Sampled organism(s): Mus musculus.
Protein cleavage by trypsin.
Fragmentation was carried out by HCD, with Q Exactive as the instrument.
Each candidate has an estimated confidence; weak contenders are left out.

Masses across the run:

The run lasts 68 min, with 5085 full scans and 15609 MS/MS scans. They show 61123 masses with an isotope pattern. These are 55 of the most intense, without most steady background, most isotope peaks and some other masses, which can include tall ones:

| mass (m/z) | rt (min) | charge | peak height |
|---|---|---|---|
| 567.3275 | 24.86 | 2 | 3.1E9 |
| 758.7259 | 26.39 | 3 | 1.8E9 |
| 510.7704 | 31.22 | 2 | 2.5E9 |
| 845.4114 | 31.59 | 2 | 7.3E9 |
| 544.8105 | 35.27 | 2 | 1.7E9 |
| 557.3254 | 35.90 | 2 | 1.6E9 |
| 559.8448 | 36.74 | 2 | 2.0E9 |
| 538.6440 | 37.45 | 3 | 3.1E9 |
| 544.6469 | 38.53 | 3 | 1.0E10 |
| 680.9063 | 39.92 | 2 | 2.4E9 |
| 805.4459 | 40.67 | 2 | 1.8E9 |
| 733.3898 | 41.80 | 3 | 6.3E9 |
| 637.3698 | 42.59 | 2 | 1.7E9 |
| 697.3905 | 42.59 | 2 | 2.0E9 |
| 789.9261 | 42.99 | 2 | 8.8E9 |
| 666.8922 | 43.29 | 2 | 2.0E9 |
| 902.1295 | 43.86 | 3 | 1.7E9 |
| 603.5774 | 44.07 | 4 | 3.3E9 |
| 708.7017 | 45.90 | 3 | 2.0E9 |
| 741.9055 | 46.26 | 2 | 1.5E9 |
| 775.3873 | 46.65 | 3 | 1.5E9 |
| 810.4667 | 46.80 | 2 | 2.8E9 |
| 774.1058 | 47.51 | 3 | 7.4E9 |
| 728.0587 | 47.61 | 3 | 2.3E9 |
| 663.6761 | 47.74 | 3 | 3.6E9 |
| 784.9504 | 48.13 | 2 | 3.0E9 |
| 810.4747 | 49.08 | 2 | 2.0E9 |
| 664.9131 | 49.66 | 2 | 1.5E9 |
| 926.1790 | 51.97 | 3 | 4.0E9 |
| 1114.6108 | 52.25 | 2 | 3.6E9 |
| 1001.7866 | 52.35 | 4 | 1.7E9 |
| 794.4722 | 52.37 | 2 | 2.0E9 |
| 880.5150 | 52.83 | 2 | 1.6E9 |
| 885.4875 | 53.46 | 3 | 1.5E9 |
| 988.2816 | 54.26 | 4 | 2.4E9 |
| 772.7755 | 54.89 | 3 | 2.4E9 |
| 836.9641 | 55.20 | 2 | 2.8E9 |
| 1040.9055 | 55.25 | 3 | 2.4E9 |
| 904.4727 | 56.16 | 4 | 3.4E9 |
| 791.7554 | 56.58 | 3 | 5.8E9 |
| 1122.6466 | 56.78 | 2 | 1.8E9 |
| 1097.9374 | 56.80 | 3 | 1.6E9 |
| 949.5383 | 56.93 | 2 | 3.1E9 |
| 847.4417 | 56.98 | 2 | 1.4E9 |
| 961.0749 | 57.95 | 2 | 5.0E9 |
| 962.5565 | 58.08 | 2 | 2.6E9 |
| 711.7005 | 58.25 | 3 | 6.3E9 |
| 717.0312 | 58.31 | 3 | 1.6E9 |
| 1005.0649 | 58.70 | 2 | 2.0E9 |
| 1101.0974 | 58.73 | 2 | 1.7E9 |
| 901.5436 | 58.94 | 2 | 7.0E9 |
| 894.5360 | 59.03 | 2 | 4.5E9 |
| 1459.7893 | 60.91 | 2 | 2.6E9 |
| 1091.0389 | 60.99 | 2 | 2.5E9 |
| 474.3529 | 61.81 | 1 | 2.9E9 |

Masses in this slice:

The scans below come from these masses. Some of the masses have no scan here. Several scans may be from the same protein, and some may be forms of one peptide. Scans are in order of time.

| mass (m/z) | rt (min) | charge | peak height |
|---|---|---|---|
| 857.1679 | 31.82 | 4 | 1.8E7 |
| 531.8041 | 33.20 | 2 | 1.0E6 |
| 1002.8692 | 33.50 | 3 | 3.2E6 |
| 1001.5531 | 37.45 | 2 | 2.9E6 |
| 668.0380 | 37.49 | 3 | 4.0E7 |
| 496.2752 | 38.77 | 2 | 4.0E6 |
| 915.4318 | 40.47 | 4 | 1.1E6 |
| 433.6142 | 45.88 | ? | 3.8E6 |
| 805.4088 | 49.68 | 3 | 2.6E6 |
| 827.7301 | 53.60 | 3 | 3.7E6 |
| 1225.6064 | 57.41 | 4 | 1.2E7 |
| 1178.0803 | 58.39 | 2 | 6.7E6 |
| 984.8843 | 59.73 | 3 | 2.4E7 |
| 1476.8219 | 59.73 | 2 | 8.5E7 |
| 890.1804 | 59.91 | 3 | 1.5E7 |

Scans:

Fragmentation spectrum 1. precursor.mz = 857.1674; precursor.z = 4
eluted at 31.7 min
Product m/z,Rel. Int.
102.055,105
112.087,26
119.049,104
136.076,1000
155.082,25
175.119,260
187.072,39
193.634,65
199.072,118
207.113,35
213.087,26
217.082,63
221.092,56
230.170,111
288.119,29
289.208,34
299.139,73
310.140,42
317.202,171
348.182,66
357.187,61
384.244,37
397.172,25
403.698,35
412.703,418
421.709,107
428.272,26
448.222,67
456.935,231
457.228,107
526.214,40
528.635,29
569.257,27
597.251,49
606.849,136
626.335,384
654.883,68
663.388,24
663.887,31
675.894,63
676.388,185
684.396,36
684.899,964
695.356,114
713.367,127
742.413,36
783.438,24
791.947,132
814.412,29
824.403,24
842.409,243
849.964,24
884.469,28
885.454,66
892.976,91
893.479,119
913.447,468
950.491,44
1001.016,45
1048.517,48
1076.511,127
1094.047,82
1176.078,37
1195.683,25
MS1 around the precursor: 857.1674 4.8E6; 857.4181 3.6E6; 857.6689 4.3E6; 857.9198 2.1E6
Match: [TMT6plex]-SPPDSEAYYGETDSDVDGPATQEK[TMT6plex]PRR (0.99)
From: Synaptopodin 2-like protein (Synpo2l, Q8BWB1)
Matched peaks: {"102.06": "imm. E", "112.09": "imm. R-NH3", "136.08": "imm. Y", "155.08": "int GP", "175.12": "y1", "187.07": "int GE", "199.07": "int SE-H2O", "213.09": "int PD", "217.08": "int SE", "221.09": "int YG", "230.17": "cleaved tag", "288.12": "int SEA", "289.21": "a1", "310.14": "int PPD", "317.20": "b1", "397.17": "int PPDS", "428.27": "y3", "456.94": "y10 3+", "526.21": "int PPDSE", "597.25": "int PPDSEA", "626.34": "b4", "675.89": "y10-H2O 2+", "676.39": "y10-NH3 2+", "684.90": "y10 2+", "695.36": "b5-H2O", "713.37": "b5", "742.41": "y11 2+", "783.44": "y12-NH3 2+", "791.95": "y12 2+", "814.41": "a6", "824.40": "b6-H2O", "842.41": "b6", "884.47": "y14-NH3 2+", "885.45": "a7", "892.98": "y14 2+", "893.48": "y14 2+ isotope", "913.45": "b7", "950.49": "y15 2+", "1001.02": "y16 2+", "1048.52": "a8", "1076.51": "b8", "1094.05": "y18 2+"}

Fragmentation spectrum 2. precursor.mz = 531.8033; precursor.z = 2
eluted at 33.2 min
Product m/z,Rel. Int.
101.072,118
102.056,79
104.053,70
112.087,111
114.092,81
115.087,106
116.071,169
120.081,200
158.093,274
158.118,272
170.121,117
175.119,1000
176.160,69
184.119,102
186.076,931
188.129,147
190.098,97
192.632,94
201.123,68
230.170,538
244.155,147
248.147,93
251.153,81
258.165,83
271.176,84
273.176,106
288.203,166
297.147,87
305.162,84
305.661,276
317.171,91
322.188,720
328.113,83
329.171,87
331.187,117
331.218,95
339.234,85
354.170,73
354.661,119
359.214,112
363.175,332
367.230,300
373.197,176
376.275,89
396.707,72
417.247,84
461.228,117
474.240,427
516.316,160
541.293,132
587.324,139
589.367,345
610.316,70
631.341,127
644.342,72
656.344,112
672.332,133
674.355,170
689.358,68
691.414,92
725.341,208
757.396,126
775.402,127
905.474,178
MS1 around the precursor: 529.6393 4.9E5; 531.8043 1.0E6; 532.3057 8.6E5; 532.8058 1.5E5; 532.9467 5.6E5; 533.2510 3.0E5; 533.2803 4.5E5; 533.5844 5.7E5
Match: [TMT6plex]-EDLSTLR (0.99)
From: Protocadherin 1 (Pcdh1, F7BJK1)
Matched peaks: {"102.06": "imm. E", "112.09": "imm. R-NH3", "158.09": "y1-NH3", "175.12": "y1", "230.17": "cleaved tag", "271.18": "y2-NH3", "288.20": "y2", "331.22": "a1", "359.21": "b1", "474.24": "b2", "587.32": "b3", "589.37": "y5", "656.34": "b4-H2O", "674.36": "b4", "757.40": "b5-H2O", "775.40": "b5"}

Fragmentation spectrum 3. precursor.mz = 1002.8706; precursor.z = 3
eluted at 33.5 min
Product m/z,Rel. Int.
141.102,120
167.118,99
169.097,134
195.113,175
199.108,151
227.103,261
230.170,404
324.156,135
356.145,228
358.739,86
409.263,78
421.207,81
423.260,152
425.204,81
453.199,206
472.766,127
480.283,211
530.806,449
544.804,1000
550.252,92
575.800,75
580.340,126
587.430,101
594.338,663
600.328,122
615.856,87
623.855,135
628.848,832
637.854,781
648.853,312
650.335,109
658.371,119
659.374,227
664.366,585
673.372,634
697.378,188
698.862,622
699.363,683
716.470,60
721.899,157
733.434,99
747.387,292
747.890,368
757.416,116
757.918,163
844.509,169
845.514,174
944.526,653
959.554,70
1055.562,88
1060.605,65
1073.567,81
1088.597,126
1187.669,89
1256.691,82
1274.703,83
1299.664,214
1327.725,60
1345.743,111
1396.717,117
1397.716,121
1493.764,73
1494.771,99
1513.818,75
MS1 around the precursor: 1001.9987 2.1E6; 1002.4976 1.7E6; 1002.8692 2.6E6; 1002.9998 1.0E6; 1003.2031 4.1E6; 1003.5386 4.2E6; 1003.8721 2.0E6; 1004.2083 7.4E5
Match: [TMT6plex]-K[TMT6plex]EENEVSAPAPPPEEPNK[Succinyl]EK[TMT6plex] (0.90)
From: Myosin-binding protein C, slow-type (Mybpc1, Q6P6L5)
Matched peaks: {"141.10": "int AP-CO", "167.12": "int PP-CO", "169.10": "int AP", "195.11": "int PP", "199.11": "int PE-CO", "227.10": "int PE", "230.17": "cleaved tag", "324.16": "int PPE", "356.15": "int PEE", "358.74": "b2 2+", "421.21": "int PPPE", "423.26": "b3 2+", "453.20": "int PPEE", "472.77": "y5 2+", "480.28": "b4 2+", "544.80": "b5 2+", "550.25": "int PPPEE", "587.43": "b1", "594.34": "b6 2+", "628.85": "b7-H2O 2+", "637.85": "b7 2+", "650.34": "y8 2+", "664.37": "b8-H2O 2+", "673.37": "b8 2+", "698.86": "y9 2+", "699.36": "y9 2+ isotope", "716.47": "b2", "721.90": "b9 2+", "733.43": "y3", "747.39": "y10 2+", "747.89": "y10 2+ isotope", "757.42": "b10 2+", "757.92": "b10 2+ isotope", "845.51": "b3", "944.53": "y5", "959.55": "b4", "1055.56": "y6-H2O", "1060.61": "a5", "1073.57": "y6", "1088.60": "b5", "1187.67": "b6", "1256.69": "b7-H2O", "1274.70": "b7", "1299.66": "y8", "1327.73": "b8-H2O", "1345.74": "b8", "1396.72": "y9", "1397.72": "y9 isotope", "1493.76": "y10", "1494.77": "y10 isotope", "1513.82": "b10"}

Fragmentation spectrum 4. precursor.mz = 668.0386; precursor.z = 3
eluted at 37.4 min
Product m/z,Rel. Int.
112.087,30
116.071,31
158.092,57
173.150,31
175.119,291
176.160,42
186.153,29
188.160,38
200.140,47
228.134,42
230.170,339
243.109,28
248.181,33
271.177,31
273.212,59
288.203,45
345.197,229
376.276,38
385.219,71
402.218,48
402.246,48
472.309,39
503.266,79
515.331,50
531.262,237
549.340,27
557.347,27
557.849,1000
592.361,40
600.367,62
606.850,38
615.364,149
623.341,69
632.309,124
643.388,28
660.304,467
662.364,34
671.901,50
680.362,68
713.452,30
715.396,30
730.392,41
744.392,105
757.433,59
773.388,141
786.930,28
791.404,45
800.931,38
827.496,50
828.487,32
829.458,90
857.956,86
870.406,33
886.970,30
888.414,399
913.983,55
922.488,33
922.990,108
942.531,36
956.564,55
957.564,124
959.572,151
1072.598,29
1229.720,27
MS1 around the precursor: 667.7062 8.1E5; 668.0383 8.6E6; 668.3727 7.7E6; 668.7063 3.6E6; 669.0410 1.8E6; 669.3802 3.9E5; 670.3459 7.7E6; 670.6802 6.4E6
Match: [TMT6plex]-DGEEIDK[TMT6plex]NQINIR (0.99)
From: Myosin-binding protein C, slow-type (Mybpc1, Q6P6L5)
Matched peaks: {"112.09": "imm. R-NH3", "158.09": "y1-NH3", "175.12": "y1", "200.14": "int IN-CO", "228.13": "int IN", "230.17": "cleaved tag", "243.11": "int NQ", "271.18": "y2-NH3", "288.20": "y2", "345.20": "b1", "385.22": "y3-NH3", "402.22": "b2", "402.25": "y3", "472.31": "int K[TMT6plex]N", "503.27": "a3", "515.33": "y4", "531.26": "b3", "549.34": "y7-NH3 2+", "557.85": "y7 2+", "600.37": "int K[TMT6plex]NQ", "606.85": "y8-NH3 2+", "615.36": "y8 2+", "623.34": "b7 2+", "632.31": "a4", "643.39": "y5", "660.30": "b4", "662.36": "precursor-NH3 3+", "671.90": "y9 2+", "680.36": "b8 2+", "713.45": "int K[TMT6plex]NQI", "715.40": "int DK[TMT6plex]NQ", "744.39": "b9 2+", "757.43": "y6", "773.39": "b5", "800.93": "b10 2+", "829.46": "y12 2+", "857.96": "b11 2+", "870.41": "b6-H2O", "888.41": "b6", "1229.72": "y8"}

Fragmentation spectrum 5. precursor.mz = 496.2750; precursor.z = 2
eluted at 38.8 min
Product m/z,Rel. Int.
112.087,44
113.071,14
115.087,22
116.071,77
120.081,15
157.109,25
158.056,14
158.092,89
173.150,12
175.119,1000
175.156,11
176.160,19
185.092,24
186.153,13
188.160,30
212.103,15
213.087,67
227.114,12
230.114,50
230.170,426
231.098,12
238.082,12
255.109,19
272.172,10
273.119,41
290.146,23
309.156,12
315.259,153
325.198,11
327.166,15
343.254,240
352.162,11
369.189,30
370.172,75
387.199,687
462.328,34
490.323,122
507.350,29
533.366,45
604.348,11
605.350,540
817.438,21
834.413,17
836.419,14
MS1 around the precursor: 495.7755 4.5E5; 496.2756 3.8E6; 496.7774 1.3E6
Match: no reliable match

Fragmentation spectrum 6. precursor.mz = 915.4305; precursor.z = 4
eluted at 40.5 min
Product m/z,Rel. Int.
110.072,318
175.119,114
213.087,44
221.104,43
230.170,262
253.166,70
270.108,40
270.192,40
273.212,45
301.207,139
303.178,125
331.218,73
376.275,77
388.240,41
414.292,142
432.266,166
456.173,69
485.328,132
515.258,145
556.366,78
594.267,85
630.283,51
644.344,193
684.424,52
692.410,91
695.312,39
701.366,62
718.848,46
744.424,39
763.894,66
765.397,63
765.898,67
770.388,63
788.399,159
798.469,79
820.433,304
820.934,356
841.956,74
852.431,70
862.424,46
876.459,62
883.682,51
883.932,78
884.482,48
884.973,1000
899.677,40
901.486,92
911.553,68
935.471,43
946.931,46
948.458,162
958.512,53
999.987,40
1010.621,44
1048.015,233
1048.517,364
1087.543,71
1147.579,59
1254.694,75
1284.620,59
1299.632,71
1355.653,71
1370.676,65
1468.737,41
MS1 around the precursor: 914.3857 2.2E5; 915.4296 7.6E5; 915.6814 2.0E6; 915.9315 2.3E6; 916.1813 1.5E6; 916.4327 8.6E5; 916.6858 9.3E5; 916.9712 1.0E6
Match: [TMT6plex]-TTPDGSIGEM[Oxidation]EHPENDLRPLPDVAM[Oxidation]TGTC[Carbamidomethyl]TR (0.90)
From: Protocadherin 1 (Pcdh1, F7BJK1)
Matched peaks: {"110.07": "imm. H", "175.12": "y1", "230.17": "cleaved tag", "270.11": "int PDG", "331.22": "b1", "432.27": "b2", "456.17": "int PEND", "594.27": "y5", "644.34": "b4", "695.31": "y6", "701.37": "b5", "770.39": "b6-H2O", "788.40": "b6", "820.43": "y15-CH4SO 2+", "820.93": "y15-CH4SO 2+ isotope", "852.43": "y15 2+", "901.49": "b7", "948.46": "y9-CH4SO", "958.51": "b8", "1087.54": "b9", "1299.63": "b11-CH4SO", "1370.68": "y13-CH4SO"}

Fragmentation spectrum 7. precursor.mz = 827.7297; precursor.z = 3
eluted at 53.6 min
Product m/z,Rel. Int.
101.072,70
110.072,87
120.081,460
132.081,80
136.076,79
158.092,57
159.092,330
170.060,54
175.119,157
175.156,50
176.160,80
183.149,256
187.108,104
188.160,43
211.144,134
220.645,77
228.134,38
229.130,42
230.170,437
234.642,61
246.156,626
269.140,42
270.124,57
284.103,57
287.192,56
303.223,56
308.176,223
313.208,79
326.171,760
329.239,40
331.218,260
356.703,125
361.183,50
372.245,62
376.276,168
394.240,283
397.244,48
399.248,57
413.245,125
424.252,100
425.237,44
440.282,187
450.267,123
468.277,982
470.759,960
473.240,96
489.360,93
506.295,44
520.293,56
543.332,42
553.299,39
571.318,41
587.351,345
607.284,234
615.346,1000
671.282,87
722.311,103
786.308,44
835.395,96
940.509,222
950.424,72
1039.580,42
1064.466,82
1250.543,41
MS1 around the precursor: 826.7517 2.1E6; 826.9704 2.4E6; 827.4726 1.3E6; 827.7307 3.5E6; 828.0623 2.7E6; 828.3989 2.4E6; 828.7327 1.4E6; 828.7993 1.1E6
Match: [TMT6plex]-THFPLDVQWNDLDYM[Oxidation]DAR (0.99)
From: Lysosomal alpha-glucosidase (Gaa, P70699)
Matched peaks: {"101.07": "imm. Q", "110.07": "imm. H", "120.08": "imm. F", "136.08": "imm. Y", "158.09": "y1-NH3", "159.09": "imm. W", "175.12": "y1", "183.15": "int PL-CO", "211.14": "int PL", "228.13": "int VQ", "229.13": "y2-NH3", "230.17": "cleaved tag", "234.64": "b2 2+", "246.16": "y2", "303.22": "a1", "308.18": "b3 2+", "326.17": "int PLD", "331.22": "b1", "356.70": "b4 2+", "361.18": "y3", "413.25": "b5 2+", "425.24": "int PLDV", "440.28": "a2", "450.27": "b2-H2O", "468.28": "b2", "470.76": "b6 2+", "473.24": "int FPLD", "520.29": "b7 2+", "553.30": "int PLDVQ", "587.35": "a3", "607.28": "y5-CH4SO", "615.35": "b3", "671.28": "y5", "722.31": "y6-CH4SO", "786.31": "y6", "835.40": "y7-CH4SO", "940.51": "b6", "950.42": "y8-CH4SO", "1039.58": "b7", "1064.47": "y9-CH4SO", "1250.54": "y10-CH4SO"}

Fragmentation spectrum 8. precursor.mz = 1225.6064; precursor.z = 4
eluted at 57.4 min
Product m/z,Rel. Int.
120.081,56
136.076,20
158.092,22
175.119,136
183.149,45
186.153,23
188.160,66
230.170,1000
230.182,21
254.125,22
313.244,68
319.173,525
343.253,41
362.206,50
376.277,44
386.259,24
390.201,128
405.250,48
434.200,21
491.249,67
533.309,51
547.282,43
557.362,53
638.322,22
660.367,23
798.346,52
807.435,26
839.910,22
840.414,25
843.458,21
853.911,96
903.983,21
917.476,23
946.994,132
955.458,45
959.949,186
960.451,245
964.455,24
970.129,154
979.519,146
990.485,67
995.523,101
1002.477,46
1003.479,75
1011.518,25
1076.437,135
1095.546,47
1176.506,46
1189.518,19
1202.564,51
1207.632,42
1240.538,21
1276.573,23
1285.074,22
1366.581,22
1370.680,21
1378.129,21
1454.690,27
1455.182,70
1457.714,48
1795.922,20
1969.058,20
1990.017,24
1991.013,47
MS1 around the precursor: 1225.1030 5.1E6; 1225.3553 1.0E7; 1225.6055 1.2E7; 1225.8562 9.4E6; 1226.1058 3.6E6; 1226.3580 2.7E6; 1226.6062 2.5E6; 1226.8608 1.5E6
Match: [TMT6plex]-C[Carbamidomethyl]TFC[Carbamidomethyl]YDLC[Carbamidomethyl]K[TMT6plex]PDASC[Carbamidomethyl]DQAK[TMT6plex]PPPIQSYLDTAFLLDGSR isolated at M+2 (0.98)
From: Collagen alpha-6(VI) chain (Col6a6, Q8C6K9)
Matched peaks: {"120.08": "imm. F", "136.08": "imm. Y", "158.09": "y1-NH3", "175.12": "y1", "230.17": "cleaved tag", "319.17": "y3", "362.21": "a1", "390.20": "b1", "405.25": "int PPPI", "434.20": "y4", "491.25": "b2", "533.31": "int PPPIQ", "547.28": "y5", "557.36": "int QAK[TMT6plex]", "638.32": "b3", "660.37": "y6", "798.35": "b4", "807.44": "y7", "853.91": "b9 2+", "946.99": "y17 2+", "959.95": "b11 2+", "960.45": "b11 2+ isotope", "970.13": "b18 3+", "979.52": "y9", "995.52": "y18 2+", "1002.48": "b19 3+", "1076.44": "b6", "1176.51": "b15 2+", "1189.52": "b7", "1207.63": "y11", "1240.54": "b16 2+", "1454.69": "b18 2+", "1455.18": "b18 2+ isotope", "1457.71": "y13", "1795.92": "y16", "1990.02": "y18", "1991.01": "y18 isotope"}

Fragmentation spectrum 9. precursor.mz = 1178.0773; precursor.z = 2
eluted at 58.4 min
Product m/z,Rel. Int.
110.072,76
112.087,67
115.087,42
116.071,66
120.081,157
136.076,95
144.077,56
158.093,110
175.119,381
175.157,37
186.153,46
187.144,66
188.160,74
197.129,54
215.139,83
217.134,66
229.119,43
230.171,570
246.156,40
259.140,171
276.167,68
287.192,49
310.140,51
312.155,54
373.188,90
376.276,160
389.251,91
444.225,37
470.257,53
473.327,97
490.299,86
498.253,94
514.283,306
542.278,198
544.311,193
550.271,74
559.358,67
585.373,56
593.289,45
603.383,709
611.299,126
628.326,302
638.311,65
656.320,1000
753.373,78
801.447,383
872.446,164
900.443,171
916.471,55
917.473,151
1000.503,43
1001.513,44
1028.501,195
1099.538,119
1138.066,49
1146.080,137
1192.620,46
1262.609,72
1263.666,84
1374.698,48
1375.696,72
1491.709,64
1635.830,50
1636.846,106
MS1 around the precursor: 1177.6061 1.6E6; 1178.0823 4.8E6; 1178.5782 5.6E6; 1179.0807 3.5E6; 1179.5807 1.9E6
Match: [TMT6plex]-GD[Dehydrated]GTNPFQAYLDM[Oxidation]DLTLTR (0.75); [TMT6plex]-GDGT[Dehydrated]NPFQAYLDM[Oxidation]DLTLTR (0.15)
From: Reticulon-2 (Rtn2, O70622)
Matched peaks under the best match: {"112.09": "imm. R-NH3", "120.08": "imm. F", "136.08": "imm. Y", "158.09": "y1-NH3", "175.12": "y1", "187.14": "int LT-CO", "197.13": "int LT-H2O", "215.14": "int LT", "229.12": "int LD", "230.17": "cleaved tag", "259.14": "y2-NH3", "276.17": "y2", "287.19": "b1", "373.19": "int PFQ", "389.25": "y3", "444.23": "int PFQA", "490.30": "y4", "514.28": "a4", "542.28": "b4", "585.37": "y5-H2O", "603.38": "y5", "628.33": "a5", "638.31": "b5-H2O", "656.32": "b5", "753.37": "b6", "801.45": "y7-CH4SO", "872.45": "a7", "900.44": "b7", "916.47": "y8-CH4SO", "1000.50": "a8", "1001.51": "a8 isotope", "1028.50": "b8", "1099.54": "b9", "1146.08": "precursor-CH4SO 2+", "1192.62": "y10-CH4SO", "1262.61": "b10", "1263.67": "y11-CH4SO", "1375.70": "b11", "1635.83": "y14-CH4SO"}

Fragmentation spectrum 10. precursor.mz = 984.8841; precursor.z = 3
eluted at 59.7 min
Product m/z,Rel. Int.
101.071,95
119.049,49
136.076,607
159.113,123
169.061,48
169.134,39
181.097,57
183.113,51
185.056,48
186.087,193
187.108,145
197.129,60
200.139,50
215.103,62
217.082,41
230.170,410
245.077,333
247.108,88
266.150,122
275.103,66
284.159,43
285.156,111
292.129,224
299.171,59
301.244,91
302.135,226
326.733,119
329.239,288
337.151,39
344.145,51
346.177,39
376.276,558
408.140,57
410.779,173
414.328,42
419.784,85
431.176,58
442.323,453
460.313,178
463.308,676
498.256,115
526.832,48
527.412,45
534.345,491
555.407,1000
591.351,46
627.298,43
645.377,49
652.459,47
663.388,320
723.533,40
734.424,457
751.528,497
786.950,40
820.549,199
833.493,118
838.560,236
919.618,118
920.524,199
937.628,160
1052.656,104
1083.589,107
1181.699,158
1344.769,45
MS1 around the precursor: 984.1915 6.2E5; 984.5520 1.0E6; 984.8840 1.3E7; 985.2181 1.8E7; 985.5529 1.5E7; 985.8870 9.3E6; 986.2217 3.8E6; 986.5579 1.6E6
Match: [TMT6plex]-VILPVSVDEYQVGQLYSVAEASK[TMT6plex] (0.99)
From: Phosphatidylinositol transfer protein alpha isoform (Pitpna, P53810)
Matched peaks: {"101.07": "imm. Q", "136.08": "imm. Y", "159.11": "int VS-CO", "169.13": "int PV-CO", "186.09": "int GQ", "187.11": "int VS", "197.13": "int PV", "215.10": "int VD", "217.08": "int DE-CO", "230.17": "cleaved tag", "245.08": "int DE", "266.15": "int PVS-H2O", "284.16": "int PVS", "285.16": "int QVG", "292.13": "int YQ", "299.17": "int GQL", "301.24": "a1", "302.14": "int SVD", "329.24": "b1", "344.15": "int VDE", "376.28": "y1", "408.14": "int DEY", "414.33": "a2", "431.18": "int SVDE", "442.32": "b2", "463.31": "y2", "498.26": "int PVSVD", "527.41": "a3", "534.35": "y3", "555.41": "b3", "627.30": "int PVSVDE", "645.38": "y4-H2O", "652.46": "b4", "663.39": "y4", "723.53": "a5", "734.42": "y5", "751.53": "b5", "820.55": "b6-H2O", "833.49": "y6", "838.56": "b6", "919.62": "b7-H2O", "920.52": "y7", "937.63": "b7", "1052.66": "b8", "1083.59": "y8", "1181.70": "b9", "1344.77": "b10"}

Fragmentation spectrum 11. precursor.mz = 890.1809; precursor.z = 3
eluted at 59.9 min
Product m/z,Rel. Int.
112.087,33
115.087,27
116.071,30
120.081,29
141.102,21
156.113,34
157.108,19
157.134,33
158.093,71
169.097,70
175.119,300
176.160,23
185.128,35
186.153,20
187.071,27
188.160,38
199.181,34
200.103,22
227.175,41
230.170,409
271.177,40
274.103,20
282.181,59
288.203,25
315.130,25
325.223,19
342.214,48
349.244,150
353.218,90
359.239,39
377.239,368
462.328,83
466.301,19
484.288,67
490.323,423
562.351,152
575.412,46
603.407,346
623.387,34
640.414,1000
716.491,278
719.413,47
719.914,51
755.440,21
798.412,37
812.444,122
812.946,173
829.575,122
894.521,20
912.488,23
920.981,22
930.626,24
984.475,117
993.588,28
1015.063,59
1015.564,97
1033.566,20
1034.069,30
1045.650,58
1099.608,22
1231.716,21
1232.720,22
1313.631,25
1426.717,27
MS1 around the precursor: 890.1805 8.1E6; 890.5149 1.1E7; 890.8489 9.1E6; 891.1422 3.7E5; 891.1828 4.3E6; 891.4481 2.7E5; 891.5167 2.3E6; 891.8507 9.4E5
Match: [TMT6plex]-FLILITDGEAQDIVRDPAIALR (0.50); [TMT6plex]-FLILITDGEAQDIVRDPALALR (0.50)
From: Collagen alpha-6(VI) chain (Col6a6, Q8C6K9)
Matched peaks under the best match: {"112.09": "imm. R-NH3", "120.08": "imm. F", "141.10": "int PA-CO", "157.11": "y1-H2O", "157.13": "int AI-CO", "158.09": "y1-NH3", "169.10": "int PA", "175.12": "y1", "185.13": "int AI", "187.07": "int GE", "199.18": "int LI-CO", "200.10": "int AQ", "227.18": "int LI", "230.17": "cleaved tag", "271.18": "y2-NH3", "274.10": "int TDG", "282.18": "int PAI", "288.20": "y2", "315.13": "int AQD", "342.21": "y3-NH3", "349.24": "a1", "353.22": "int PAIA", "359.24": "y3", "377.24": "b1", "462.33": "a2", "466.30": "int PAIAL", "484.29": "int DIVR", "490.32": "b2", "562.35": "y10 2+", "575.41": "a3", "603.41": "b3", "623.39": "y6-NH3", "640.41": "y6", "716.49": "b4", "719.41": "y13 2+", "719.91": "y13 2+ isotope", "755.44": "y7", "812.44": "y15 2+", "812.95": "y15 2+ isotope", "829.58": "b5", "894.52": "y8-NH3", "930.63": "b6", "993.59": "y9-NH3", "1015.06": "b16 2+", "1015.56": "b16 2+ isotope", "1033.57": "y19 2+", "1034.07": "y19 2+ isotope", "1045.65": "b7", "1231.72": "b9", "1232.72": "b9 isotope"}

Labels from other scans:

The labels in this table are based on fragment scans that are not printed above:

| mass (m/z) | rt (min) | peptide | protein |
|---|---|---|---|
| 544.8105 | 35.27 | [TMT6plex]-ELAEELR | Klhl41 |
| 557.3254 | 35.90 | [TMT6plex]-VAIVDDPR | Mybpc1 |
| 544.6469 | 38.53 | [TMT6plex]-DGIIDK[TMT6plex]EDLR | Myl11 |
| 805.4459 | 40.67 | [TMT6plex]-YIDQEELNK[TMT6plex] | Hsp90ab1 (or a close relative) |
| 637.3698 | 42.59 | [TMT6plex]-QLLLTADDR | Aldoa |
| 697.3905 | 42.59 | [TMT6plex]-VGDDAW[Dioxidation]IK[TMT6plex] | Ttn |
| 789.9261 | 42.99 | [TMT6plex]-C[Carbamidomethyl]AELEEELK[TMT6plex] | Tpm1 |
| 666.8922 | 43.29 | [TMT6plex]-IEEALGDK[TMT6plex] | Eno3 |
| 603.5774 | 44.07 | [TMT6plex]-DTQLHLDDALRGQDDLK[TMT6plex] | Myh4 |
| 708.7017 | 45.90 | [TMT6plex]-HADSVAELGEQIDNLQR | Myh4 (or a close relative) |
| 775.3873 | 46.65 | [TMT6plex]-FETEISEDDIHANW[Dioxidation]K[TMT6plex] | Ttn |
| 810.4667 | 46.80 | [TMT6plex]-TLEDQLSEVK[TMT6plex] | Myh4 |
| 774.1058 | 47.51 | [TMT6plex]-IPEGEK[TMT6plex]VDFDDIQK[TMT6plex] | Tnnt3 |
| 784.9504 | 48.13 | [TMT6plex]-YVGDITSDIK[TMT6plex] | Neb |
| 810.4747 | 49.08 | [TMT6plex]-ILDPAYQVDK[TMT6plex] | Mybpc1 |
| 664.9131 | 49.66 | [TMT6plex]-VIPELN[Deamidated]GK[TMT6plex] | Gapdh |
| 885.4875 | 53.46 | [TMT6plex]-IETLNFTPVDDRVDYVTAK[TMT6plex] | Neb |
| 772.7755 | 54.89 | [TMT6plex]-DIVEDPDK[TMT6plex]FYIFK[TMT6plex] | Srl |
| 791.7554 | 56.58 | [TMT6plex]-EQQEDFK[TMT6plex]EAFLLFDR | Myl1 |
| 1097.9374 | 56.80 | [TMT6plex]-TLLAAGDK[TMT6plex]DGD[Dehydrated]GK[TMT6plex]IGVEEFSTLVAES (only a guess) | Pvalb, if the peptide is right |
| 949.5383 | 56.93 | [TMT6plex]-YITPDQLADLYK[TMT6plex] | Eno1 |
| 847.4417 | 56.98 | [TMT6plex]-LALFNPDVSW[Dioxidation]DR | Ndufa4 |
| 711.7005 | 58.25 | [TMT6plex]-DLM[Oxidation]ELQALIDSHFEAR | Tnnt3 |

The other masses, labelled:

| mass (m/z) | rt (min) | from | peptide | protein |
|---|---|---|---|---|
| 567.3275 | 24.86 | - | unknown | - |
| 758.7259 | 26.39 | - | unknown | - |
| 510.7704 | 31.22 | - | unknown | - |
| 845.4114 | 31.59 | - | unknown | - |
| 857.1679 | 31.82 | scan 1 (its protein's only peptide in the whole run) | [TMT6plex]-SPPDSEAYYGETDSDVDGPATQEK[TMT6plex]PRR | Synpo2l (rests on one peptide) |
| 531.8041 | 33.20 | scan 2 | [TMT6plex]-EDLSTLR | Pcdh1 |
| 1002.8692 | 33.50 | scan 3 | [TMT6plex]-K[TMT6plex]EENEVSAPAPPPEEPNK[Succinyl]EK[TMT6plex] | Mybpc1 |
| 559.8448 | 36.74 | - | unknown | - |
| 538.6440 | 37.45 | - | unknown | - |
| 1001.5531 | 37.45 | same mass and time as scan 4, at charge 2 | [TMT6plex]-DGEEIDK[TMT6plex]NQINIR | Mybpc1 |
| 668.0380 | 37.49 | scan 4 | [TMT6plex]-DGEEIDK[TMT6plex]NQINIR | Mybpc1 |
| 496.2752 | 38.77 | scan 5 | unknown | - |
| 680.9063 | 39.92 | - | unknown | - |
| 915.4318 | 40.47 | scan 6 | [TMT6plex]-TTPDGSIGEM[Oxidation]EHPENDLRPLPDVAM[Oxidation]TGTC[Carbamidomethyl]TR | Pcdh1 |
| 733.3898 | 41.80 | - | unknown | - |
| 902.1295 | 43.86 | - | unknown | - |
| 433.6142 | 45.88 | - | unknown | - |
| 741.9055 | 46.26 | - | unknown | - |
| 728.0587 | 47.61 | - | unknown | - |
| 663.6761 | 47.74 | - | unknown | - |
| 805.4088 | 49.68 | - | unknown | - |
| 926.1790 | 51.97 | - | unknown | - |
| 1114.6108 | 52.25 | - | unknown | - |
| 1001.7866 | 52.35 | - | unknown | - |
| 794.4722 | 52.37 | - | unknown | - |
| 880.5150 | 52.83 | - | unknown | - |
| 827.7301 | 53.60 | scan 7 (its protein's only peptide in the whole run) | [TMT6plex]-THFPLDVQWNDLDYM[Oxidation]DAR | Gaa (rests on one peptide) |
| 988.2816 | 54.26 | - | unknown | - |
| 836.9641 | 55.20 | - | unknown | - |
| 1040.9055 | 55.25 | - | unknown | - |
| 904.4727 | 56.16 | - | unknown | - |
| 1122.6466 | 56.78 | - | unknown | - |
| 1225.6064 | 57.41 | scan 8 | [TMT6plex]-C[Carbamidomethyl]TFC[Carbamidomethyl]YDLC[Carbamidomethyl]K[TMT6plex]PDASC[Carbamidomethyl]DQAK[TMT6plex]PPPIQSYLDTAFLLDGSR isolated at M+2 | Col6a6 |
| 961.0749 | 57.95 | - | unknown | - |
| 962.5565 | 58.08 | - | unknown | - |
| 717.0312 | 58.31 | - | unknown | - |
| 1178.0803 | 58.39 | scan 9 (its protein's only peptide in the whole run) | [TMT6plex]-GD[Dehydrated]GTNPFQAYLDM[Oxidation]DLTLTR (site uncertain) | Rtn2 (rests on one peptide) |
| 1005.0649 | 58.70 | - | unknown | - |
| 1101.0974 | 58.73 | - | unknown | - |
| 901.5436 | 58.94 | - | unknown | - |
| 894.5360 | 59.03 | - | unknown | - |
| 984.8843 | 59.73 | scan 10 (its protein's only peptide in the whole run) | [TMT6plex]-VILPVSVDEYQVGQLYSVAEASK[TMT6plex] | Pitpna (rests on one peptide) |
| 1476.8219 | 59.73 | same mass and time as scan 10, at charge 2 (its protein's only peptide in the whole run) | [TMT6plex]-VILPVSVDEYQVGQLYSVAEASK[TMT6plex] | Pitpna (rests on one peptide) |
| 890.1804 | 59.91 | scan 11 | [TMT6plex]-FLILITDGEAQDIVRDPAIALR (I or L uncertain) | Col6a6 |
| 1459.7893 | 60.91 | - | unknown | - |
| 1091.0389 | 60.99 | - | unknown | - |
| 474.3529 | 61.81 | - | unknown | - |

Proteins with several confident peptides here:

- Scans 2 and 6: 2 peptides of Protocadherin 1 (Pcdh1, F7BJK1). These scans cover residues 187-193 and 931-961 of its 1077 residues.
- Scans 3 and 4: 2 peptides of Myosin-binding protein C, slow-type (Mybpc1, Q6P6L5). These scans cover residues 7-26 and 859-871 of its 1124 residues.
- Scans 8 and 11: 2 peptides of Collagen alpha-6(VI) chain (Col6a6, Q8C6K9). These scans cover residues 724-745 and 1938-1973 of its 2265 residues.